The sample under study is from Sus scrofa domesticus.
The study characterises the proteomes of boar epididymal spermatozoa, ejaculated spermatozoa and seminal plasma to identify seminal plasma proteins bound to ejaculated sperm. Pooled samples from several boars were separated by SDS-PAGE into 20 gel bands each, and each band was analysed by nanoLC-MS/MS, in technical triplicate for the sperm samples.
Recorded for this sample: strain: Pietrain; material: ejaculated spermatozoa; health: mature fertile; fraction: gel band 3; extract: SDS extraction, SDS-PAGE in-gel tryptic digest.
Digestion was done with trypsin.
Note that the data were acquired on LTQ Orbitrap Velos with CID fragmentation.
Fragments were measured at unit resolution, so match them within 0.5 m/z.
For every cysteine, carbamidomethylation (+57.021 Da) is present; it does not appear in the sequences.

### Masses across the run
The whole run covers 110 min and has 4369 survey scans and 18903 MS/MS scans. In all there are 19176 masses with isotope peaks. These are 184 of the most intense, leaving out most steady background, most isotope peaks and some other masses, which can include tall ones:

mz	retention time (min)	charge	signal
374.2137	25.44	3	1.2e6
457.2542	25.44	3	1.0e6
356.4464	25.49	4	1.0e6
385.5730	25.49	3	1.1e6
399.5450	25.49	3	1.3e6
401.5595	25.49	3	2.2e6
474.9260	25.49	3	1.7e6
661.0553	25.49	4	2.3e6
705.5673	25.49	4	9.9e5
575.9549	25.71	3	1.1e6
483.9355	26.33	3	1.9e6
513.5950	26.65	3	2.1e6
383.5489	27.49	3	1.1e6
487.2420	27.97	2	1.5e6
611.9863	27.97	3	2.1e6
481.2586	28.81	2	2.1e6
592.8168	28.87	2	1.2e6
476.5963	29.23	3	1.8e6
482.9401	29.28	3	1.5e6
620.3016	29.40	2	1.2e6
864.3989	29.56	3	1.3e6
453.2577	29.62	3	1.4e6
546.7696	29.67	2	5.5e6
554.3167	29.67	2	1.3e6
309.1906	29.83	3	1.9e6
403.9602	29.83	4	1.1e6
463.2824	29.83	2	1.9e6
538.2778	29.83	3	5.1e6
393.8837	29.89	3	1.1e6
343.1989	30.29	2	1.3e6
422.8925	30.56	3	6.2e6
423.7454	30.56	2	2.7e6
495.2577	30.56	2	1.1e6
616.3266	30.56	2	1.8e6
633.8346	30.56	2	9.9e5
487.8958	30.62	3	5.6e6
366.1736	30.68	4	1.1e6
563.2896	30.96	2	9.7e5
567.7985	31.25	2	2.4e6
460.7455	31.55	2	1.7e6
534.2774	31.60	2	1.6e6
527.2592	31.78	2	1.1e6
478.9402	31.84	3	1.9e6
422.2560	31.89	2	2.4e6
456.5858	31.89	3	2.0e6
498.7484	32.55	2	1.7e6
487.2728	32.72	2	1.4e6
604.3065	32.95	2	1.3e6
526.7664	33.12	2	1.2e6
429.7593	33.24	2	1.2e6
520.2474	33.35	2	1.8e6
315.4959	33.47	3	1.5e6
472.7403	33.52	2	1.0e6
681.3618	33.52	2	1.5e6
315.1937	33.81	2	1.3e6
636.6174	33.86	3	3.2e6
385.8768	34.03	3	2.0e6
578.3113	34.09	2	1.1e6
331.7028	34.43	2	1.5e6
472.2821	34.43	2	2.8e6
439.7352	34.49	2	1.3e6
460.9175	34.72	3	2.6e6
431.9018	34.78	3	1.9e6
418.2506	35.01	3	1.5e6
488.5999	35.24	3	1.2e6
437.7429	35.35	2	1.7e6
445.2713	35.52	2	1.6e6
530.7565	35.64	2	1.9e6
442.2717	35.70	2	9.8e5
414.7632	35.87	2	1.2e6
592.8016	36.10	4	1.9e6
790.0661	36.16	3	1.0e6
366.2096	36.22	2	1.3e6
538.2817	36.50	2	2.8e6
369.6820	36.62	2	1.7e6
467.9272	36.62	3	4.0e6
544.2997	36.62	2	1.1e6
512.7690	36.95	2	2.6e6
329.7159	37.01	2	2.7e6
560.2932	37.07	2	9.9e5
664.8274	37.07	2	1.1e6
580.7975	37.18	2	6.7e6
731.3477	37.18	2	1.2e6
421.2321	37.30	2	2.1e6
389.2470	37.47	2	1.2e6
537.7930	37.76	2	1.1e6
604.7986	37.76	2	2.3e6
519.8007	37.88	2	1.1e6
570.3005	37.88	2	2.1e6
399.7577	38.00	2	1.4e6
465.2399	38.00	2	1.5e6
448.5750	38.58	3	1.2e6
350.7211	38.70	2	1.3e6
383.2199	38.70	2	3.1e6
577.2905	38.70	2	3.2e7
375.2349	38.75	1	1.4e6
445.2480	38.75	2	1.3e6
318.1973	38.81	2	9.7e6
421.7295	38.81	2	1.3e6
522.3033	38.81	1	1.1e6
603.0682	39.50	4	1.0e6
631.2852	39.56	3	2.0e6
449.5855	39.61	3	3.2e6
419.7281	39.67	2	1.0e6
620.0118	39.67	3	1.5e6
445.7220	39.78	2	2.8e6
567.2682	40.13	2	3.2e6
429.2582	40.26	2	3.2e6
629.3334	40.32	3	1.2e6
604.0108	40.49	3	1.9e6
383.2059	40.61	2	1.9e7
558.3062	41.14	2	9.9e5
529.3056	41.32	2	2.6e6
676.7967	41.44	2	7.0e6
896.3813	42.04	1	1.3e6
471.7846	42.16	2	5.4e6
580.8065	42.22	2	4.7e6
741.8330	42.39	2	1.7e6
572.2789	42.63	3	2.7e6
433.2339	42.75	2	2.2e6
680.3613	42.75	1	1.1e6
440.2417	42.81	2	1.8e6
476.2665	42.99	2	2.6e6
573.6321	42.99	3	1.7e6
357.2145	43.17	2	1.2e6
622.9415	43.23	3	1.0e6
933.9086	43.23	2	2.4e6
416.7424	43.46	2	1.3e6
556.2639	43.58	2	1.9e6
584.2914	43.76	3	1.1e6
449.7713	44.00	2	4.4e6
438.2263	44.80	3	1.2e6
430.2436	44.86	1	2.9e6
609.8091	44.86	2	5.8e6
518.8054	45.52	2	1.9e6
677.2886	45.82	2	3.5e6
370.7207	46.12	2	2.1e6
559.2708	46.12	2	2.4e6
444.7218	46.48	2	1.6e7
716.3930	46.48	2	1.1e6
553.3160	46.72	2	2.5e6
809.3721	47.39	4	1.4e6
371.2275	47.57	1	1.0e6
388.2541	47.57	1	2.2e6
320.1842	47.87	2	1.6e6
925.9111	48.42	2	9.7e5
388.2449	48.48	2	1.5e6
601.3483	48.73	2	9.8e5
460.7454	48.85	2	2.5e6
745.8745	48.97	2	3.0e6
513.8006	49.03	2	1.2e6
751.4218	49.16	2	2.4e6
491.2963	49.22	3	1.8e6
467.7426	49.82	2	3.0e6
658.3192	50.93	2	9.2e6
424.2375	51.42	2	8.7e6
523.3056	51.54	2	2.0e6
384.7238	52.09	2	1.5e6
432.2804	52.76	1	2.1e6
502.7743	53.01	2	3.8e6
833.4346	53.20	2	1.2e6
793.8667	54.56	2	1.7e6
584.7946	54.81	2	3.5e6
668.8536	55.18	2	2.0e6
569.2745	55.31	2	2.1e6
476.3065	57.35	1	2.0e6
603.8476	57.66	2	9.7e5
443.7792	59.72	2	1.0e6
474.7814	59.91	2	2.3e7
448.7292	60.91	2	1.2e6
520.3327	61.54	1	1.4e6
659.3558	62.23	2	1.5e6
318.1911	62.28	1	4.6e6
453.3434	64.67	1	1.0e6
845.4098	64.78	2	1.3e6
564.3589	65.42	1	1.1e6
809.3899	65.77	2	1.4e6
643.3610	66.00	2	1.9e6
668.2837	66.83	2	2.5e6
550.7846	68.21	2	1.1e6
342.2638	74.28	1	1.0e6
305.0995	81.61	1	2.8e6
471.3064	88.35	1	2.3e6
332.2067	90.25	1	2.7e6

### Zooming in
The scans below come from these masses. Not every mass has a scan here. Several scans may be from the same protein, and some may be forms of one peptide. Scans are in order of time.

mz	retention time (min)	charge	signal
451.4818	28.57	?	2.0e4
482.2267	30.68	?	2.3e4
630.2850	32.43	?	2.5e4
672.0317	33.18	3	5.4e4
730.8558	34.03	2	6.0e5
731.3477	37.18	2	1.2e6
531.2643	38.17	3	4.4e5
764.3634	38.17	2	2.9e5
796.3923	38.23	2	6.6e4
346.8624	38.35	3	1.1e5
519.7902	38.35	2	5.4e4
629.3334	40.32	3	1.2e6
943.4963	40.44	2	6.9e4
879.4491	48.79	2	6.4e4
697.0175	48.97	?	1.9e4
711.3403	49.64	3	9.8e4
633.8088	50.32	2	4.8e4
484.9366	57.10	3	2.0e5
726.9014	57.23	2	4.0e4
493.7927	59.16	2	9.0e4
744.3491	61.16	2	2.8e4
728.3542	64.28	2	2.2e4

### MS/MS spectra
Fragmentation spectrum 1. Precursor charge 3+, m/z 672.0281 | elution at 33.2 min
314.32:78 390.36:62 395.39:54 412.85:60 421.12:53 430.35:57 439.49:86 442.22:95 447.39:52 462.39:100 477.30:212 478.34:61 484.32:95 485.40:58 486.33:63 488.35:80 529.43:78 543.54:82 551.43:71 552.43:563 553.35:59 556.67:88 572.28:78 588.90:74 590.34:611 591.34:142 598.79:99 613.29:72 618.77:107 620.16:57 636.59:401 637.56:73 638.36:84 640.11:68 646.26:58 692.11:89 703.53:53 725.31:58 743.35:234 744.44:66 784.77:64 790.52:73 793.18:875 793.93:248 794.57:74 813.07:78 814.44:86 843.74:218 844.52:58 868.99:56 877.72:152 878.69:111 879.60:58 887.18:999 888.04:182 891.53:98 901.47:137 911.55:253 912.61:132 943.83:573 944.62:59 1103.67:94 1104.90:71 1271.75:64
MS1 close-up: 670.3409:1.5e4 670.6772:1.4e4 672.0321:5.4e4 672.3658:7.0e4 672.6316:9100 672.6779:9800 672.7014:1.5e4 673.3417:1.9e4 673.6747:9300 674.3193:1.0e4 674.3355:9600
Marked peaks:
  390.36 y3+
  477.30 y4+
  590.34 y5+
  703.53 y6+
  790.52 y7+
  439.49 y8++
  1103.67 y10+
  552.43 y10++
  1271.75 y12+
  636.59 y12++
  793.18 y15++
  843.74 y16++
  887.18 y17++
  943.83 y18++
  430.35 b4+
  743.35 b7+
  911.55 b9+
  813.07 b16++
  543.54 y10-H2O++
  692.11 y13-H2O++
  447.39 b9-H2O++
  478.34 y4+ isotope
  591.34 y5+ isotope
  912.61 b9+ isotope
Likeliest peptide: KISTPSEPAPESSILSSRK (0.90)
From: Calmin (CLMN, A0A8D1V7X1)

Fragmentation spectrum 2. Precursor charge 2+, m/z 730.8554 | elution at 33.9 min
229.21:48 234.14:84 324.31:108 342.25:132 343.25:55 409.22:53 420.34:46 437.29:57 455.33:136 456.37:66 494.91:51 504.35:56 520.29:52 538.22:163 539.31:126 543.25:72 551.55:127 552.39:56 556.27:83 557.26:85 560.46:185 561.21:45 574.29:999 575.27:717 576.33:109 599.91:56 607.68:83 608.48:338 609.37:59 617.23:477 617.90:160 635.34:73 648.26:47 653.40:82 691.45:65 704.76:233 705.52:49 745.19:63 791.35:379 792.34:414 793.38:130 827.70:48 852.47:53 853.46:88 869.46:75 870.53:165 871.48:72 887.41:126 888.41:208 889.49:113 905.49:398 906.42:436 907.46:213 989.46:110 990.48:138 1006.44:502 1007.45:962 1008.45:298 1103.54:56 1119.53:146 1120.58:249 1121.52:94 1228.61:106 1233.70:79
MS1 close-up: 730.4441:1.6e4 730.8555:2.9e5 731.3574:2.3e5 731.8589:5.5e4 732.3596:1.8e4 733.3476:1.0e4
Marked peaks:
  234.14 y2+
  420.34 y4+
  574.29 y6+
  791.35 y8+
  905.49 y9+
  1006.44 y10+
  1119.53 y11+
  560.46 y11++
  617.23 y12++
  229.21 b2+
  342.25 b3+
  455.33 b4+
  887.41 b8+
  557.26 y6-NH3+
  888.41 y9-NH3+
  989.46 y10-NH3+
  324.31 b3-H2O+
  437.29 b4-H2O+
  538.22 b5-H2O+
  653.40 b6-NH3+
  869.46 b8-H2O+
  556.27 b5+ or y6-H2O+
  889.49 y9-NH3+ isotope
Likeliest peptide: EVLLTNGCPGGESK (0.99)
From: Sperm acrosome membrane-associated protein 1 (SPACA1, D5K8A9)

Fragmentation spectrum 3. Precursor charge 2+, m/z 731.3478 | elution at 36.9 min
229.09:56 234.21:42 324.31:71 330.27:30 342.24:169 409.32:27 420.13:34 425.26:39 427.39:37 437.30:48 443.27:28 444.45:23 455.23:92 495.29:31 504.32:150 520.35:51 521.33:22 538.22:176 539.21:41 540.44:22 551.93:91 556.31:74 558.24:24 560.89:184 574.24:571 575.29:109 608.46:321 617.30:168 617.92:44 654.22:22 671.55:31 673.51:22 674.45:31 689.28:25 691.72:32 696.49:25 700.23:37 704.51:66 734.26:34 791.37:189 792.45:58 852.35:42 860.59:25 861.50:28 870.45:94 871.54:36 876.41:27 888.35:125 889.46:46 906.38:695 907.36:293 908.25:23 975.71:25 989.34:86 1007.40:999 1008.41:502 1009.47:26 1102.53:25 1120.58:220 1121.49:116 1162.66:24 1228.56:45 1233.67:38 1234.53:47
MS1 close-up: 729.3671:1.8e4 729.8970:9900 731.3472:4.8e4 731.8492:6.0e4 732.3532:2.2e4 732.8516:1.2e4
Relative to scan 2, the neutral mass is about 0.98 Da heavier. Shared peaks include scan 2's b3+, b4+, y2+, y4+, y6+, y8+, y11++ and y12++.
Marked peaks:
  234.21 y2+
  420.13 y4+
  574.24 y6+
  734.26 y7+
  791.37 y8+
  906.38 y9+
  1007.40 y10+
  504.32 y10++
  1120.58 y11+
  560.89 y11++
  1233.67 y12+
  617.30 y12++
  229.09 b2+
  342.24 b3+
  455.23 b4+
  556.31 b5+
  888.35 b8+
  1228.56 b12+
  989.34 y10-H2O+
  1102.53 y11-H2O+
  551.93 y11-H2O++
  608.46 y12-H2O++
  324.31 b3-H2O+
  437.30 b4-H2O+
  538.22 b5-H2O+
  654.22 b6-NH3+
  870.45 b8-H2O+
  539.21 b5-H2O+ isotope
  575.29 y6+ isotope
  792.45 y8+ isotope
  871.54 b8-H2O+ isotope
  889.46 b8+ isotope
  907.36 y9+ isotope
  1008.41 y10+ isotope
  1121.49 y11+ isotope
Likeliest peptide: EVLLTN[Deamidated]GCPGGESK (0.99)
From: Sperm acrosome membrane-associated protein 1 (SPACA1, D5K8A9)

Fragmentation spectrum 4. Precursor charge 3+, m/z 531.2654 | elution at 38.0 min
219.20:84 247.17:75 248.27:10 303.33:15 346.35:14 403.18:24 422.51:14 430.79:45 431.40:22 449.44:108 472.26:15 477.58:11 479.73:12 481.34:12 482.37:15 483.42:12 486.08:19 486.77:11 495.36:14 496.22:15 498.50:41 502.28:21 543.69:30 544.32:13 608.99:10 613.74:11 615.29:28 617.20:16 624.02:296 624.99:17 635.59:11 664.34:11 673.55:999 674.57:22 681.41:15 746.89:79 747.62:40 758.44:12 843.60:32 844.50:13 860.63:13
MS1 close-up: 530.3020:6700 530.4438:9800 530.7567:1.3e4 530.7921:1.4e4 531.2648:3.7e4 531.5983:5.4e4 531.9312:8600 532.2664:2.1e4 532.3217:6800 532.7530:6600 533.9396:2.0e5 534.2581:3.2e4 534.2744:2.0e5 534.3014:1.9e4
Marked peaks:
  403.18 y3+
  502.28 y4+
  843.60 y7+
  543.69 y9++
  624.02 y10++
  673.55 y11++
  449.44 y11+++
  746.89 y12++
  498.50 y12+++
  247.17 b2+
  219.20 a2+
  844.50 y7+ isotope
Likeliest peptide: VFVCDKPEDVVER (0.99)
From: Calmin (CLMN, A0A8D1V7X1)

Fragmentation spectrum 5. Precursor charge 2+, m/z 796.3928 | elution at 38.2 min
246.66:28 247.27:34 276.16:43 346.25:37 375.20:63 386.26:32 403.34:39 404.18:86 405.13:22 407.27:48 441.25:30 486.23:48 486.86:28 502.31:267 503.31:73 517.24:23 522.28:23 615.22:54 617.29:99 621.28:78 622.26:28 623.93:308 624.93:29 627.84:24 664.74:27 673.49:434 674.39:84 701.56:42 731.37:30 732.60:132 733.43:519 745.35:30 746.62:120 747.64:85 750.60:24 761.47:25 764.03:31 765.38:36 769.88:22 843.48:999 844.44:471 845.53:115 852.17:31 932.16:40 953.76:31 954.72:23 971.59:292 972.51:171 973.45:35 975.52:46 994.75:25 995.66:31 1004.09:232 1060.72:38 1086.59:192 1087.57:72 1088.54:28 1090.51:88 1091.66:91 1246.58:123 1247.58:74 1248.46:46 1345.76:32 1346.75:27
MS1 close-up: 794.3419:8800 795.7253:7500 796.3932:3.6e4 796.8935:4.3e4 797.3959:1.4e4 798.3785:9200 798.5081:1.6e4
The same neutral mass as scan 4, in a different charge state and at about the same time. Shared peaks include scan 4's b2+, y3+, y4+, y7+, y10++ and y11++.
Marked peaks:
  403.34 y3+
  502.31 y4+
  617.29 y5+
  843.48 y7+
  971.59 y8+
  1086.59 y9+
  1246.58 y10+
  623.93 y10++
  1345.76 y11+
  673.49 y11++
  247.27 b2+
  346.25 b3+
  621.28 b5+
  975.52 b8+
  1090.51 b9+
  386.26 y3-NH3+
  731.37 b6-H2O+
  503.31 y4+ isotope
  622.26 b5+ isotope
  844.44 y7+ isotope
  972.51 y8+ isotope
  1087.57 y9+ isotope
  1247.58 y10+ isotope
  1346.75 y11+ isotope
Likeliest peptide: VFVCDKPEDVVER (0.99)
From: Calmin (CLMN, A0A8D1V7X1)

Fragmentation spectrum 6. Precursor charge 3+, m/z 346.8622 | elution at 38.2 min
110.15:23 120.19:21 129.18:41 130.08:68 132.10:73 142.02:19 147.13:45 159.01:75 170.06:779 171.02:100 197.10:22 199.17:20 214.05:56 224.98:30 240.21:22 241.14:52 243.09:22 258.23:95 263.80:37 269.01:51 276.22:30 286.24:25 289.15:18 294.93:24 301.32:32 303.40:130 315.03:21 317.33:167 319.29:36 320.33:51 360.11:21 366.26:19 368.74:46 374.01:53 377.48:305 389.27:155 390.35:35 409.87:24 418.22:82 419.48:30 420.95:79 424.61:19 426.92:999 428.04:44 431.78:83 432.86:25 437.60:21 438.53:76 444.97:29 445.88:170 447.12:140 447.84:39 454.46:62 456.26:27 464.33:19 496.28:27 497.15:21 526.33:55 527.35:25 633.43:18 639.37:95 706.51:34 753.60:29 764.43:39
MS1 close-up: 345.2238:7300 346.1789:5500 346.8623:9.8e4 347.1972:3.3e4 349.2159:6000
Marked peaks:
  147.13 y1+
  276.22 y2+
  389.27 y3+
  526.33 y4+
  263.80 y4++
  639.37 y5+
  320.33 y5++
  753.60 y6+
  377.48 y6++
  426.92 y7++
  286.24 b2+
  258.23 a2+ or y2-H2O+
  418.22 y7-NH3++ or y7-H2O++
  110.15 Imm-H
  390.35 y3+ isotope
  527.35 y4+ isotope
Likeliest peptide: WVNLHLEK (0.99)
From: Calmin (CLMN, A0A8D1V7X1)

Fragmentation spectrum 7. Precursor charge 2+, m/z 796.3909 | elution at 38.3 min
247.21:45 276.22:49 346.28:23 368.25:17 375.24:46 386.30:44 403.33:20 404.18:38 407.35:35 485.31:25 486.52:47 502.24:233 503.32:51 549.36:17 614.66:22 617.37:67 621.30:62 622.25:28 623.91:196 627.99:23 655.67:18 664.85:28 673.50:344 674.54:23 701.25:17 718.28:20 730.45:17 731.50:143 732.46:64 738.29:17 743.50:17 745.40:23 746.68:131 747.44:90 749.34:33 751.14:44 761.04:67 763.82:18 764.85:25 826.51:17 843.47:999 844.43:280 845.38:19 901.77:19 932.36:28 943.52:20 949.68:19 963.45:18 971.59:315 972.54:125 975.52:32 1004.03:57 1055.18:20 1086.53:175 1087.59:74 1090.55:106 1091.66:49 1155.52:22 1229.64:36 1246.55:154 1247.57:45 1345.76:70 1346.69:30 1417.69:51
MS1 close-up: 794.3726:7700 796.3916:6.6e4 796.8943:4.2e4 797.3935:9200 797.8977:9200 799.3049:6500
Same precursor as scan 5 and at about the same time. The peaks in common include scan 5's y5+, y7+, y8+, y9+, y10+, y10++, y11+ and y11++.
Marked peaks:
  403.33 y3+
  502.24 y4+
  617.37 y5+
  843.47 y7+
  971.59 y8+
  486.52 y8++
  1086.53 y9+
  1246.55 y10+
  623.91 y10++
  1345.76 y11+
  673.50 y11++
  247.21 b2+
  346.28 b3+
  621.30 b5+
  749.34 b6+
  375.24 b6++
  975.52 b8+
  1090.55 b9+
  1417.69 b12+
  386.30 y3-NH3+
  485.31 y4-NH3+
  1229.64 y10-NH3+
  731.50 b6-H2O+
  503.32 y4+ isotope
  622.25 b5+ isotope
  844.43 y7+ isotope
  972.54 y8+ isotope
  1087.59 y9+ isotope
  1091.66 b9+ isotope
  1247.57 y10+ isotope
  1346.69 y11+ isotope
Likeliest peptide: VFVCDKPEDVVER (0.99)
From: Calmin (CLMN, A0A8D1V7X1)

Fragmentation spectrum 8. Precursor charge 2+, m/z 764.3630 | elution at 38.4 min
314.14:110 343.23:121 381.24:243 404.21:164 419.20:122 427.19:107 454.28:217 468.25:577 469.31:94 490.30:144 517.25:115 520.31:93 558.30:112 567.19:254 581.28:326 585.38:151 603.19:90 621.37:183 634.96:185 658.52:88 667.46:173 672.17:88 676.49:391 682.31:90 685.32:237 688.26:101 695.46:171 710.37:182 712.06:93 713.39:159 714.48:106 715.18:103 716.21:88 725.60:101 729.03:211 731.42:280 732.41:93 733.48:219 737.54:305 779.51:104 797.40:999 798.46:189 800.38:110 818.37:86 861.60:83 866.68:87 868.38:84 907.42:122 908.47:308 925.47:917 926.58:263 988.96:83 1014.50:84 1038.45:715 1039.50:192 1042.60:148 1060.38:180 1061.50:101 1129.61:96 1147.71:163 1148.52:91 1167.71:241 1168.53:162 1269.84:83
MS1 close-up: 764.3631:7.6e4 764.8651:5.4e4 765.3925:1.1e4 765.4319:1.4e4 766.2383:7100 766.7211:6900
Marked peaks:
  381.24 y3+
  468.25 y4+
  581.28 y5+
  710.37 y6+
  797.40 y7+
  925.47 y8+
  1038.45 y9+
  1167.71 y10+
  634.96 y11++
  685.32 y12++
  729.03 y13++
  490.30 b5+
  603.19 b6+
  731.42 b7+
  818.37 b8+
  1147.71 b11+
  907.42 y8-H2O+
  908.47 y8-NH3+
  676.49 y12-H2O++
  343.23 b4-H2O+
  585.38 b6-H2O+
  713.39 b7-H2O+
  800.38 b8-H2O+
  1042.60 b10-H2O+
  1129.61 b11-H2O+
  469.31 y4+ isotope
  732.41 b7+ isotope
  798.46 y7+ isotope
  926.58 y8+ isotope
  1039.50 y9+ isotope
  1148.52 b11+ isotope
  1168.53 y10+ isotope
Likeliest peptide: ASTTEIQSELSSM[Oxidation]K (0.99)
From: Sperm acrosome membrane-associated protein 1 (SPACA1, D5K8A9)

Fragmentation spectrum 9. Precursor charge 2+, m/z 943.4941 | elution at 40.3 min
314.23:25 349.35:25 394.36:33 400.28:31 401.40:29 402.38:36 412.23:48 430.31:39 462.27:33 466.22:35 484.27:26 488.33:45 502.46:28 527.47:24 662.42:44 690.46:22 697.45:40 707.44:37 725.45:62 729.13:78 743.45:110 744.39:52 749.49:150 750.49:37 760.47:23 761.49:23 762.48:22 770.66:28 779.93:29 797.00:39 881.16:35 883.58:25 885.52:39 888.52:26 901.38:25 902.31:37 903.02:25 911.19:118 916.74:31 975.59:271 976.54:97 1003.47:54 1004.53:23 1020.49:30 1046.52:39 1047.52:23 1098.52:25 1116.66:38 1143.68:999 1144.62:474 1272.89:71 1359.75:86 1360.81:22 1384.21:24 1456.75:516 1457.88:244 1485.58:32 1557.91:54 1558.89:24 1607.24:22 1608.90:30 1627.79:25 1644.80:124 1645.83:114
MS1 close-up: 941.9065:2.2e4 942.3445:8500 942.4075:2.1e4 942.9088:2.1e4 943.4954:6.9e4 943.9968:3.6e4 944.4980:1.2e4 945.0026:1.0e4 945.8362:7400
Compared with scan 1, the neutral mass is about 128.09 Da lighter. The peaks in common include that scan's b4+ and b7+. Shifted by that mass, divided by the ion's charge: scan 1's y4+ to 349.35 (y3+ here), y5+ to 462.27 (y4+ here), y7+ to 662.42 (y6+ here), y10+ to 975.59 (y9+ here), y10++ to 488.33 (y9++ here).
Marked peaks:
  349.35 y3+
  462.27 y4+
  662.42 y6+
  749.49 y7+
  975.59 y9+
  488.33 y9++
  1046.52 y10+
  1143.68 y11+
  1359.75 y13+
  1456.75 y14+
  729.13 y14++
  1557.91 y15+
  1644.80 y16+
  430.31 b4+
  527.47 b5+
  743.45 b7+
  1627.79 y16-NH3+
  412.23 b4-H2O+
  725.45 b7-H2O+
  402.38 a4+
  883.58 a9+
  744.39 b7+ isotope
  750.49 y7+ isotope
  976.54 y9+ isotope
  1047.52 y10+ isotope
  1144.62 y11+ isotope
  1360.81 y13+ isotope
  1457.88 y14+ isotope
  1558.89 y15+ isotope
  1645.83 y16+ isotope
Likeliest peptide: KISTPSEPAPESSILSSR (0.99)
From: Calmin (CLMN, A0A8D1V7X1)

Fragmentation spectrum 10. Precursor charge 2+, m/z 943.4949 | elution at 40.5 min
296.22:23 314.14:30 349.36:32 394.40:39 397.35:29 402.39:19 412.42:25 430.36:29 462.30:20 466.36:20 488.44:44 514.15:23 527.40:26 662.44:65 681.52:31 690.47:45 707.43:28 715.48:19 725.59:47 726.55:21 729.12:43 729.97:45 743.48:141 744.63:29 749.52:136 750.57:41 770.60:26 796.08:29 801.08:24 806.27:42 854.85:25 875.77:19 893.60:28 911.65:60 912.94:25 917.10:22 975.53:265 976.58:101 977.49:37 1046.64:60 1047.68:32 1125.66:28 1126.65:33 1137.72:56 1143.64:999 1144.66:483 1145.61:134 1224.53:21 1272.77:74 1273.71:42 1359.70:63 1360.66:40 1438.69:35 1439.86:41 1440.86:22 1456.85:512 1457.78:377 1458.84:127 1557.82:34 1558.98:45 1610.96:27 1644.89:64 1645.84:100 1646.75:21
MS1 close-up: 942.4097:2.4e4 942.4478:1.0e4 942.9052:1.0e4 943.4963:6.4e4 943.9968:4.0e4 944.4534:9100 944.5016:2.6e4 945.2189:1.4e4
Same precursor as scan 9 and at about the same time. Shared peaks include scan 9's y9++, y10+, y11+, y13+, y14+, y14++, y15+ and y16+.
Marked peaks:
  349.36 y3+
  462.30 y4+
  662.44 y6+
  749.52 y7+
  975.53 y9+
  488.44 y9++
  1046.64 y10+
  1143.64 y11+
  1272.77 y12+
  1359.70 y13+
  1456.85 y14+
  729.12 y14++
  1557.82 y15+
  1644.89 y16+
  430.36 b4+
  527.40 b5+
  743.48 b7+
  911.65 b9+
  1137.72 b11+
  1125.66 y11-H2O+
  1126.65 y11-NH3+
  1439.86 y14-NH3+
  412.42 b4-H2O+
  725.59 b7-H2O+
  893.60 b9-H2O+
  402.39 a4+
  715.48 a7+
  744.63 b7+ isotope
  750.57 y7+ isotope
  976.58 y9+ isotope
  1047.68 y10+ isotope
  1144.66 y11+ isotope
  1273.71 y12+ isotope
  1360.66 y13+ isotope
  1440.86 y14-NH3+ isotope
  1457.78 y14+ isotope
Likeliest peptide: KISTPSEPAPESSILSSR (0.99)
From: Calmin (CLMN, A0A8D1V7X1)

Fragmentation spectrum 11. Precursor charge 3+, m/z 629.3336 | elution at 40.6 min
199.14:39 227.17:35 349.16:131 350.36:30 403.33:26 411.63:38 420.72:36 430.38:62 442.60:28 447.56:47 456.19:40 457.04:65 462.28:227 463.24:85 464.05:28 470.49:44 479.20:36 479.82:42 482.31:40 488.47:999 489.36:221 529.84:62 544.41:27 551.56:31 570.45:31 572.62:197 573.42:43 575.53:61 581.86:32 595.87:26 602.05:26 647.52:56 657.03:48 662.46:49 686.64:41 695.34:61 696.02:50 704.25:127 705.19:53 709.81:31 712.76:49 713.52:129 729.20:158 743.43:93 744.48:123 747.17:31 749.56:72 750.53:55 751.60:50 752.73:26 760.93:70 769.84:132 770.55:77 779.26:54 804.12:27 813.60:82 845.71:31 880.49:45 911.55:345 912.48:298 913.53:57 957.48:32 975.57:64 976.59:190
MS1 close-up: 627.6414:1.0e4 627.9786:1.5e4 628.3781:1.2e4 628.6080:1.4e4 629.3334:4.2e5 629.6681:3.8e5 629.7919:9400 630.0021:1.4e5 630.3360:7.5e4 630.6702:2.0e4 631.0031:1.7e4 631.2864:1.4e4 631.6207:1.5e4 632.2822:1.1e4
The same neutral mass as scan 10, in a different charge state and at about the same time. Recurring here: that scan's b9+, y3+, y4+, y6+, y7+, y9+, y9++ and y14++.
Marked peaks:
  349.16 y3+
  462.28 y4+
  575.53 y5+
  662.46 y6+
  749.56 y7+
  975.57 y9+
  488.47 y9++
  572.62 y11++
  729.20 y14++
  430.38 b4+
  743.43 b7+
  911.55 b9+
  769.84 b15++
  463.24 y4+ isotope
Likeliest peptide: KISTPSEPAPESSILSSR (0.99)
From: Calmin (CLMN, A0A8D1V7X1)

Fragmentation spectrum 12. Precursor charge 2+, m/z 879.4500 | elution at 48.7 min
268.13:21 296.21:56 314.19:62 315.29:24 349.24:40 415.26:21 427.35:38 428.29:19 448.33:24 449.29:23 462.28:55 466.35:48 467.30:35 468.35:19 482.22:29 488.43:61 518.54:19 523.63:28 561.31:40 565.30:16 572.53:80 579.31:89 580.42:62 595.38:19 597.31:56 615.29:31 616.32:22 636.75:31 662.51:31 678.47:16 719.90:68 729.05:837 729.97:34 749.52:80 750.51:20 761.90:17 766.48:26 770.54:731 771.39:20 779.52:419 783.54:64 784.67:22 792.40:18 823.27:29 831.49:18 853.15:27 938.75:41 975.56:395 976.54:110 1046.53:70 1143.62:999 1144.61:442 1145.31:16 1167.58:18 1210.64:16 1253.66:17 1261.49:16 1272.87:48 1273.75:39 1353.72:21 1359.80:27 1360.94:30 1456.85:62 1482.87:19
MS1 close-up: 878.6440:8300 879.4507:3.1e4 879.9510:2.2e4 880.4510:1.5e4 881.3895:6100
Against scan 9, this peptide measures about 128.09 Da lighter. Shared peaks include that scan's y7+, y9+, y9++, y10+, y11+, y13+, y14+ and y14++. Moved by the same mass: that scan's b7+ to 615.29 (b6+ here).
Marked peaks:
  349.24 y3+
  462.28 y4+
  662.51 y6+
  749.52 y7+
  975.56 y9+
  488.43 y9++
  1046.53 y10+
  1143.62 y11+
  572.53 y11++
  1272.87 y12+
  1359.80 y13+
  1456.85 y14+
  729.05 y14++
  779.52 y15++
  615.29 b6+
  783.54 b8+
  770.54 y15-H2O++
  597.31 b6-H2O+
  750.51 y7+ isotope
  784.67 b8+ isotope
  976.54 y9+ isotope
  1144.61 y11+ isotope
  1273.75 y12+ isotope
Likeliest peptide: ISTPSEPAPESSILSSR (0.99)
From: Calmin (CLMN, A0A8D1V7X1)

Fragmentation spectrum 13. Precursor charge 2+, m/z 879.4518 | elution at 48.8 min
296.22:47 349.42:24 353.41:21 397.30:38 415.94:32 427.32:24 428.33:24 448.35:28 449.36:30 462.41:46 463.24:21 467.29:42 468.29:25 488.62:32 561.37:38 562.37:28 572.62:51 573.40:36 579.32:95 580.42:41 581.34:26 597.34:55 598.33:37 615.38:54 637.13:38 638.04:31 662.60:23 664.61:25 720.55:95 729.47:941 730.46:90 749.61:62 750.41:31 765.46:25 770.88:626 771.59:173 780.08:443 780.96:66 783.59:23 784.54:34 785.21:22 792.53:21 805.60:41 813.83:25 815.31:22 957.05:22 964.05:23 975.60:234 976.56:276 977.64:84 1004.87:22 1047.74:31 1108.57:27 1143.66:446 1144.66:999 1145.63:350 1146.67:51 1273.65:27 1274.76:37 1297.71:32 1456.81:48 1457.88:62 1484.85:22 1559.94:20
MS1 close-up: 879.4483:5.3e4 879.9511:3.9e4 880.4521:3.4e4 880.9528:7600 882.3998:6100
The same precursor as scan 12 and at about the same time. The peaks in common include that scan's b6+, b8+, y4+, y6+, y7+, y9+, y11+ and y14+.
Marked peaks:
  462.41 y4+
  662.60 y6+
  749.61 y7+
  975.60 y9+
  1143.66 y11+
  1456.81 y14+
  615.38 b6+
  783.59 b8+
  597.34 b6-H2O+
  765.46 b8-H2O+
Likeliest peptide: ISTPSEPAPESSILSSR (0.99)
From: Calmin (CLMN, A0A8D1V7X1)

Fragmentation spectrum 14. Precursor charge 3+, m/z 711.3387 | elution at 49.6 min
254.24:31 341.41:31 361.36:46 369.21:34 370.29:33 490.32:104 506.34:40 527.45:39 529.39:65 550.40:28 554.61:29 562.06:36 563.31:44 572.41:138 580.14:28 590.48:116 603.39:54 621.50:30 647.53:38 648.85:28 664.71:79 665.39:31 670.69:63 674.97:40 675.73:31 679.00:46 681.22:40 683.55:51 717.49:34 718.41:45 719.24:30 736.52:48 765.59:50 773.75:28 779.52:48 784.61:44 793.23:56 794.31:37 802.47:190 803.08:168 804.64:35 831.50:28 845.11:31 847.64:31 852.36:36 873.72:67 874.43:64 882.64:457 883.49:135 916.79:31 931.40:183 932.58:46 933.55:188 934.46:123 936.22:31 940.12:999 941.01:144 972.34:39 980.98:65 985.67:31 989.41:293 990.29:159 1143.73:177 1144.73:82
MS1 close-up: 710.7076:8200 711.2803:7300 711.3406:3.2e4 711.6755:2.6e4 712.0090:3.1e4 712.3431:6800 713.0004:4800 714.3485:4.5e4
Marked peaks:
  361.36 y3+
  490.32 y4+
  603.39 y5+
  717.49 y6+
  933.55 y8+
  1143.73 y10+
  572.41 y10++
  802.47 y14++
  882.64 y15++
  940.12 y16++
  254.24 b3+
  369.21 b4+
  931.40 y16-NH3++ or y16-H2O++
  989.41 b9+ or y17++
  934.46 y8+ isotope
  1144.73 y10+ isotope
Likeliest peptide: GPVDCGW[Dioxidation]GKPISENLESVR (0.90)
From: Sperm acrosome membrane-associated protein 1 (SPACA1, D5K8A9)

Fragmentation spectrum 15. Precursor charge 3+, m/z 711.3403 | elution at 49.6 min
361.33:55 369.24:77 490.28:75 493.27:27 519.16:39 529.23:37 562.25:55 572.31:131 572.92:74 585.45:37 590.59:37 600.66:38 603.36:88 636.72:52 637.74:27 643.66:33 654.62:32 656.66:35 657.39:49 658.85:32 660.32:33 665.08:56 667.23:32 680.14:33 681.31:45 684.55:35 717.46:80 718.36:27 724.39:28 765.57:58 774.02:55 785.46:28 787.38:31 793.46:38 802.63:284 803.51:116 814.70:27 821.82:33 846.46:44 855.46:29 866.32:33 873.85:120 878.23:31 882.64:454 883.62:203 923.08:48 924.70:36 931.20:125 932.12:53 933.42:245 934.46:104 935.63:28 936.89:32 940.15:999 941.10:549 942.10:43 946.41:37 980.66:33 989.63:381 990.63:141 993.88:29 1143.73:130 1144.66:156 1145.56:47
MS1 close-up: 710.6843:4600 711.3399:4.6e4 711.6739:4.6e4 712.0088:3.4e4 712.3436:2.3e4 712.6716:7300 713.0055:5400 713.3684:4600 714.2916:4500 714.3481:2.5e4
Same precursor as scan 14 and at about the same time. The peaks in common include scan 14's y5+, y6+, y8+, y10+, y10++, y14++, y15++ and y16++.
Marked peaks:
  361.33 y3+
  490.28 y4+
  603.36 y5+
  717.46 y6+
  846.46 y7+
  933.42 y8+
  1143.73 y10+
  572.31 y10++
  665.08 y12++
  774.02 y13++
  802.63 y14++
  882.64 y15++
  940.15 y16++
  989.63 y17++
  369.24 b4+
  529.23 b5+
  931.20 y16-H2O++
  718.36 y6+ isotope
  934.46 y8+ isotope
Likeliest peptide: GPVDCGW[Dioxidation]GKPISENLESVR (0.90)
From: Sperm acrosome membrane-associated protein 1 (SPACA1, D5K8A9)

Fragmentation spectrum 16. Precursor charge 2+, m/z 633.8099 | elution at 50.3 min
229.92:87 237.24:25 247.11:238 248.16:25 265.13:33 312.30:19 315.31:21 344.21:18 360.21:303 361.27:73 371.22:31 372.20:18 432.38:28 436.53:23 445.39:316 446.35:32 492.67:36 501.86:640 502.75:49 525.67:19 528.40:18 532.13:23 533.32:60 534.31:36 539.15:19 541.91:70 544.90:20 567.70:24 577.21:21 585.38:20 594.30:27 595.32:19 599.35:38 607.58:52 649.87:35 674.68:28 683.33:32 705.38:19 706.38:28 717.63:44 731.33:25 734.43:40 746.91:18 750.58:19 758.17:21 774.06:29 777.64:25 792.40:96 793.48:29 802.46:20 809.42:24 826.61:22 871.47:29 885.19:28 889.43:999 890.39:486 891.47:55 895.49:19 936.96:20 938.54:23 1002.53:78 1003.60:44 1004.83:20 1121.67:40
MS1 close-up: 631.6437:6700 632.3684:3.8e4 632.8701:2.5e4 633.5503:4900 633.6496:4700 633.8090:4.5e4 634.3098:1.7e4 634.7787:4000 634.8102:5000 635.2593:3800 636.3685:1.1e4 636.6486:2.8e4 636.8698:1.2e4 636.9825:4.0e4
Marked peaks:
  361.27 y2+
  432.38 y3+
  533.32 y4+
  792.40 y7+
  889.43 y8+
  445.39 y8++
  1002.53 y9+
  501.86 y9++
  265.13 b2+
  734.43 b7+
  871.47 y8-H2O+
  247.11 b2-H2O+
  360.21 b3-H2O+
  237.24 a2+
  706.38 a7+
  793.48 y7+ isotope
  890.39 y8+ isotope
  1003.60 y9+ isotope
Likeliest peptide: YTLPSGDTAWR (0.99)
From: von Willebrand factor A domain-containing protein 8 (A0A8D1FMQ3)

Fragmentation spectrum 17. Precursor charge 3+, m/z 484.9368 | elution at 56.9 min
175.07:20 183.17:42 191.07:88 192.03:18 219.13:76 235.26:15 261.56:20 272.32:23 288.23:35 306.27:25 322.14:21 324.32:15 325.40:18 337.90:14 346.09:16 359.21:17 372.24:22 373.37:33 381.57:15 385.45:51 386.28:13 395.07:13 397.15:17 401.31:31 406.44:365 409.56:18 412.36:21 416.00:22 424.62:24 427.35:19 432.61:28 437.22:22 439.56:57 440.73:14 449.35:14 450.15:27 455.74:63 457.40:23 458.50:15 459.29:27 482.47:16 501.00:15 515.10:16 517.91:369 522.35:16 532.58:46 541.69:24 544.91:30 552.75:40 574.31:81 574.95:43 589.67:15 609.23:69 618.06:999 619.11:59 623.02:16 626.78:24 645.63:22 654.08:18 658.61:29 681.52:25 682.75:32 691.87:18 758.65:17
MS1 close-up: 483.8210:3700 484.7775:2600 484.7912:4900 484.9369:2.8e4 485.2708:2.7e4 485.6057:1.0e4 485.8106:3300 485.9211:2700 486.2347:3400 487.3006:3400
Marked peaks:
  175.07 y1+
  272.32 y2+
  517.91 y9++
  574.31 y10++
  618.06 y11++
  219.13 b2+
  306.27 b3+
  406.44 y11-H2O+++
  191.07 a2+
Likeliest peptide: AFSIAQEALHIPR (0.99)
From: Calmin (CLMN, A0A8D1V7X1)

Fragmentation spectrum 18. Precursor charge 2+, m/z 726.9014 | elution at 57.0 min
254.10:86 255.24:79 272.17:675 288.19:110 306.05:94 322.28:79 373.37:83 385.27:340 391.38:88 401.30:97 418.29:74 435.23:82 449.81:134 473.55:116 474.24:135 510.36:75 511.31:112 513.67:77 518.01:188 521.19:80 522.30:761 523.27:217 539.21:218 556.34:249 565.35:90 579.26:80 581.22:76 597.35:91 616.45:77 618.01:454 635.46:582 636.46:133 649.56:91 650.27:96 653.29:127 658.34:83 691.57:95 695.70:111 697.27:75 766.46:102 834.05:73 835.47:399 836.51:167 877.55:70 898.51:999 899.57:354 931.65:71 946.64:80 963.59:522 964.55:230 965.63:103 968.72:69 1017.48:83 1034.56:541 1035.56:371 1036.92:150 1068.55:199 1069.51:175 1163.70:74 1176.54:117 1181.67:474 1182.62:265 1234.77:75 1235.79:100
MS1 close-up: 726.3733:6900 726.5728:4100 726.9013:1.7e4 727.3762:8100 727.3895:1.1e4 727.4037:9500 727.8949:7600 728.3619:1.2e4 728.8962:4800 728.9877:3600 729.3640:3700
The same neutral mass as scan 17, at another charge and at about the same time. Shared peaks include scan 17's b3+, y2+, y9++ and y11++.
Marked peaks:
  272.17 y2+
  385.27 y3+
  522.30 y4+
  635.46 y5+
  835.47 y7+
  418.29 y7++
  963.59 y8+
  1034.56 y9+
  518.01 y9++
  1234.77 y11+
  618.01 y11++
  691.57 y12++
  306.05 b3+
  931.65 b9+
  1068.55 b10+
  1181.67 b11+
  254.10 y2-H2O+
  946.64 y8-NH3+
  288.19 b3-H2O+
  401.30 b4-H2O+
  1163.70 b11-H2O+
  523.27 y4+ isotope
  636.46 y5+ isotope
  836.51 y7+ isotope
  964.55 y8+ isotope
  1035.56 y9+ isotope
  1182.62 b11+ isotope
Likeliest peptide: AFSIAQEALHIPR (0.99)
From: Calmin (CLMN, A0A8D1V7X1)

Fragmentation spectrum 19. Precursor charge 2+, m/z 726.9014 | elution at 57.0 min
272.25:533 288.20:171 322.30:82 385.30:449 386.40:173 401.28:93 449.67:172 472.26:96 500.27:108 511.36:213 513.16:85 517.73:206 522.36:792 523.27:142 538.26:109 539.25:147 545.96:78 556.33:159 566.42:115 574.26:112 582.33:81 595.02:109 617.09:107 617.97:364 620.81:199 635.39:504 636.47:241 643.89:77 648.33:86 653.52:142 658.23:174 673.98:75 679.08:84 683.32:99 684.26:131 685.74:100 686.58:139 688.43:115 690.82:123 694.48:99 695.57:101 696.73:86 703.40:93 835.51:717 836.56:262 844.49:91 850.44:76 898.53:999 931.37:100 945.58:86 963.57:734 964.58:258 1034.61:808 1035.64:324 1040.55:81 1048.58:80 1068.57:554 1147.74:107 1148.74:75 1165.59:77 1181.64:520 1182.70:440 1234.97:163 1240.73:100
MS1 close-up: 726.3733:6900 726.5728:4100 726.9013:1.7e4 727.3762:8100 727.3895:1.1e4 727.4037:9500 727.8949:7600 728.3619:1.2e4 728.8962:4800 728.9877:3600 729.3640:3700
Same precursor as scan 18 and at about the same time. Shared peaks include that scan's y2+, y3+, y4+, y5+, y7+, y8+, y9+ and y11++.
Marked peaks:
  272.25 y2+
  385.30 y3+
  522.36 y4+
  635.39 y5+
  835.51 y7+
  963.57 y8+
  1034.61 y9+
  1147.74 y10+
  617.97 y11++
  1068.57 b10+
  1181.64 b11+
  945.58 y8-H2O+
  288.20 b3-H2O+
  401.28 b4-H2O+
  472.26 b5-H2O+
  1040.55 a10+
  523.27 y4+ isotope
  636.47 y5+ isotope
  836.56 y7+ isotope
  964.58 y8+ isotope
  1035.64 y9+ isotope
  1148.74 y10+ isotope
  1182.70 b11+ isotope
Likeliest peptide: AFSIAQEALHIPR (0.99)
From: Calmin (CLMN, A0A8D1V7X1)

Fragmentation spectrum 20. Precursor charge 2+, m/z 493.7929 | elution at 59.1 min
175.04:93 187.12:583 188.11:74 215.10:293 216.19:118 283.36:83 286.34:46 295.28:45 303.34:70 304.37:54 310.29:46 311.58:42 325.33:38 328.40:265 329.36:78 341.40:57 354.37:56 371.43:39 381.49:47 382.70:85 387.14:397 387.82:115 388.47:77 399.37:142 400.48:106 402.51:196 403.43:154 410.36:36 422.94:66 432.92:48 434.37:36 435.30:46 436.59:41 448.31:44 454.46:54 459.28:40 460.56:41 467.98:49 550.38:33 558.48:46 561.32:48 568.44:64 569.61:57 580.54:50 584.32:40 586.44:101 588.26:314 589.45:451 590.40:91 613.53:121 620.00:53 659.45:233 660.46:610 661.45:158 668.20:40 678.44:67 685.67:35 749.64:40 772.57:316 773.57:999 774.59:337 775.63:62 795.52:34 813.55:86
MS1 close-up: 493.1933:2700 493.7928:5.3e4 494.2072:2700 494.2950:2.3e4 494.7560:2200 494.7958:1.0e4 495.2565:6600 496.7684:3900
Marked peaks:
  175.04 y1+
  303.34 y2+
  402.51 y3+
  588.26 y4+
  659.45 y5+
  772.57 y6+
  387.14 y6++
  215.10 b2+
  328.40 b3+
  399.37 b4+
  310.29 b3-H2O+
  795.52 b7-NH3+
  187.12 a2+
Likeliest peptide: TLLAWVQR (0.99)
From: Calmin (CLMN, A0A8D1V7X1)

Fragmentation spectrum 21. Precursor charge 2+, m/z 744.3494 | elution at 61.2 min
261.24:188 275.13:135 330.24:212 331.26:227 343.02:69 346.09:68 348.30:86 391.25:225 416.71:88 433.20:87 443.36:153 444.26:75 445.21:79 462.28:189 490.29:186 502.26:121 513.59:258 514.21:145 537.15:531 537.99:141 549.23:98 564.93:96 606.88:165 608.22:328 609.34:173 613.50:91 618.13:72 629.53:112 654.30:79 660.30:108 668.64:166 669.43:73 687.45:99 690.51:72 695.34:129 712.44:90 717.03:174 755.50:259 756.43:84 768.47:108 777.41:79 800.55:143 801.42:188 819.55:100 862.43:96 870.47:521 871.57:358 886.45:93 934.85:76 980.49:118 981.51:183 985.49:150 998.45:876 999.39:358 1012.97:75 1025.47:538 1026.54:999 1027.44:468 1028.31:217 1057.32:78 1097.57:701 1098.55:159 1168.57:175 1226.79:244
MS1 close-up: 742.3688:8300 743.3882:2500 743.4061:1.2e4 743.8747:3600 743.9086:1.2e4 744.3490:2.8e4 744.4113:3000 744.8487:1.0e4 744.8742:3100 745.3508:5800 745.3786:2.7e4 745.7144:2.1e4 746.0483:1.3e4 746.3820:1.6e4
Marked peaks:
  537.15 y4+
  608.22 y5+
  755.50 y6+
  870.47 y7+
  998.45 y8+
  1097.57 y9+
  549.23 y9++
  1168.57 y10+
  391.25 b4+
  490.29 b5+
  862.43 b8-H2O+
  462.28 a5+ or y3-H2O+
  980.49 y8-H2O+ or a10+
  537.99 y4+ isotope
  609.34 y5+ isotope
  756.43 y6+ isotope
  871.57 y7+ isotope
  999.39 y8+ isotope
  1098.55 y9+ isotope
Likeliest peptide: YGVAVQDFAGSW[Dioxidation]R (0.85)
From: Calmin (CLMN, A0A8D1V7X1)

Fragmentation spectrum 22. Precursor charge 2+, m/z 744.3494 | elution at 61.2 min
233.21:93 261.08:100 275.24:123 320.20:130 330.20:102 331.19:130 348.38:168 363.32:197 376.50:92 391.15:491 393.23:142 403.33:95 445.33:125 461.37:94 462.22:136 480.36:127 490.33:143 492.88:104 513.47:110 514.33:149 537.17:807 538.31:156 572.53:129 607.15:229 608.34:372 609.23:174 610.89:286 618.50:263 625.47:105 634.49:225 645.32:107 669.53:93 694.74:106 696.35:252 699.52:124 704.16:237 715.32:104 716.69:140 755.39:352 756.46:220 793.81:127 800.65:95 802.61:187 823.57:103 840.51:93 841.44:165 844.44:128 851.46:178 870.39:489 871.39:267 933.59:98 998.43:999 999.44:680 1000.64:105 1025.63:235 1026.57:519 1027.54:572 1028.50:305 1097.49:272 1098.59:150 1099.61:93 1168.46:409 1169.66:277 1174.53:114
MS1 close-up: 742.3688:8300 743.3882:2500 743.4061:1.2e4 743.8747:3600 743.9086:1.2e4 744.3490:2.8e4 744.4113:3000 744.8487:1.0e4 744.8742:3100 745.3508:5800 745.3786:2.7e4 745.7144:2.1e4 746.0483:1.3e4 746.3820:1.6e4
Same precursor as scan 21 and at about the same time. Shared peaks include that scan's b5+, y4+, y5+, y6+, y7+, y8+, y9+ and y10+.
Marked peaks:
  393.23 y2+
  480.36 y3+
  537.17 y4+
  608.34 y5+
  755.39 y6+
  870.39 y7+
  998.43 y8+
  1097.49 y9+
  1168.46 y10+
  634.49 y11++
  320.20 b3+
  391.15 b4+
  490.33 b5+
  715.32 b7-H2O+
  462.22 a5+ or y3-H2O+
  538.31 y4+ isotope
  609.23 y5+ isotope
  756.46 y6+ isotope
  871.39 y7+ isotope
  999.44 y8+ isotope
  1098.59 y9+ isotope
  1169.66 y10+ isotope
Likeliest peptide: YGVAVQDFAGSW[Dioxidation]R (0.85)
From: Calmin (CLMN, A0A8D1V7X1)

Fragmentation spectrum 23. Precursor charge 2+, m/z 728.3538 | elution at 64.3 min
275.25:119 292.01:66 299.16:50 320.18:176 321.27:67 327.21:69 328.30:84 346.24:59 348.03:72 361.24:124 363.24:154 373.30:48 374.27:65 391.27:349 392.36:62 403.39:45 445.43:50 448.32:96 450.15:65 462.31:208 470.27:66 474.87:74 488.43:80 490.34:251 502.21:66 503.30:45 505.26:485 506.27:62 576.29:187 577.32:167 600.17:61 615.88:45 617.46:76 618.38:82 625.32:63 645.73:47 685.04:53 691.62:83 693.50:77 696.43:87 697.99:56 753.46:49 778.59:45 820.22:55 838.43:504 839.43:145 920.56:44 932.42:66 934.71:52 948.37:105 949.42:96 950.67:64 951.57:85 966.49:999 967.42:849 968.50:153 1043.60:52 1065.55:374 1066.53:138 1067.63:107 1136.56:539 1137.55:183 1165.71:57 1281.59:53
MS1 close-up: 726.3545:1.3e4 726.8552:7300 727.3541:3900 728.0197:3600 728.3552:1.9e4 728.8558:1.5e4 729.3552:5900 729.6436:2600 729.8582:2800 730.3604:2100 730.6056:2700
Against scan 21, the neutral mass is about 31.99 Da lighter. The peaks in common include that scan's b4+ and b5+. Shifted by that mass: that scan's y4+ to 505.26, y5+ to 576.29, y7+ to 838.43, y8+ to 966.49, y9+ to 1065.55.
Marked peaks:
  361.24 y2+
  448.32 y3+
  505.26 y4+
  576.29 y5+
  838.43 y7+
  966.49 y8+
  1065.55 y9+
  1136.56 y10+
  320.18 b3+
  391.27 b4+
  490.34 b5+
  618.38 b6+
  951.57 b9+
  1281.59 b12+
  948.37 y8-H2O+
  373.30 b4-H2O+
  363.24 a4+
  462.31 a5+
  392.36 b4+ isotope
  506.27 y4+ isotope
  839.43 y7+ isotope
  1066.53 y9+ isotope
  1137.55 y10+ isotope
Likeliest peptide: YGVAVQDFAGSWR (0.99)
From: Calmin (CLMN, A0A8D1V7X1)

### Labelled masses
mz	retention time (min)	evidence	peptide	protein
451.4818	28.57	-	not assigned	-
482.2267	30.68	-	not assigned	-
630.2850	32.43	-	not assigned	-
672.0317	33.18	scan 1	KISTPSEPAPESSILSSRK	CLMN
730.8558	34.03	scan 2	EVLLTNGCPGGESK	SPACA1
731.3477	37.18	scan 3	EVLLTN[Deamidated]GCPGGESK	SPACA1
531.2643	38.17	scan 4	VFVCDKPEDVVER	CLMN
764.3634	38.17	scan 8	ASTTEIQSELSSM[Oxidation]K	SPACA1
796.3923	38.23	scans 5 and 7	VFVCDKPEDVVER	CLMN
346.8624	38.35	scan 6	WVNLHLEK	CLMN
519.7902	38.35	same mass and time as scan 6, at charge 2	WVNLHLEK	CLMN
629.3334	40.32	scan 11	KISTPSEPAPESSILSSR	CLMN
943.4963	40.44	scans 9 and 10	KISTPSEPAPESSILSSR	CLMN
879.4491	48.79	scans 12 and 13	ISTPSEPAPESSILSSR	CLMN
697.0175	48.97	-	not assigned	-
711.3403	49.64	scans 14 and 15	GPVDCGW[Dioxidation]GKPISENLESVR	SPACA1
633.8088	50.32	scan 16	YTLPSGDTAWR	von Willebrand factor A domain-containing protein 8 (A0A8D1FMQ3)
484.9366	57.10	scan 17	AFSIAQEALHIPR	CLMN
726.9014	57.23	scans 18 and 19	AFSIAQEALHIPR	CLMN
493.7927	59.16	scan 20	TLLAWVQR	CLMN
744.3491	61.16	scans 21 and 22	YGVAVQDFAGSW[Dioxidation]R	CLMN
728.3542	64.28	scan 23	YGVAVQDFAGSWR	CLMN

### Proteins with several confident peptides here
- Scans 1, 4, 5, 6, 7, 9, 10, 11, 12, 13, 17, 18, 19, 20, 21, 22 and 23: 8 peptides of Calmin (CLMN, A0A8D1V7X1). These scans cover residues 41-48, 192-199, 204-216, 250-262, 350-362 and 394-412 of its 1135 residues.
- Scans 2, 3, 8, 14 and 15: 3 peptides of Sperm acrosome membrane-associated protein 1 (SPACA1, D5K8A9). These scans cover residues 94-107, 117-135 and 255-268 of its 295 residues.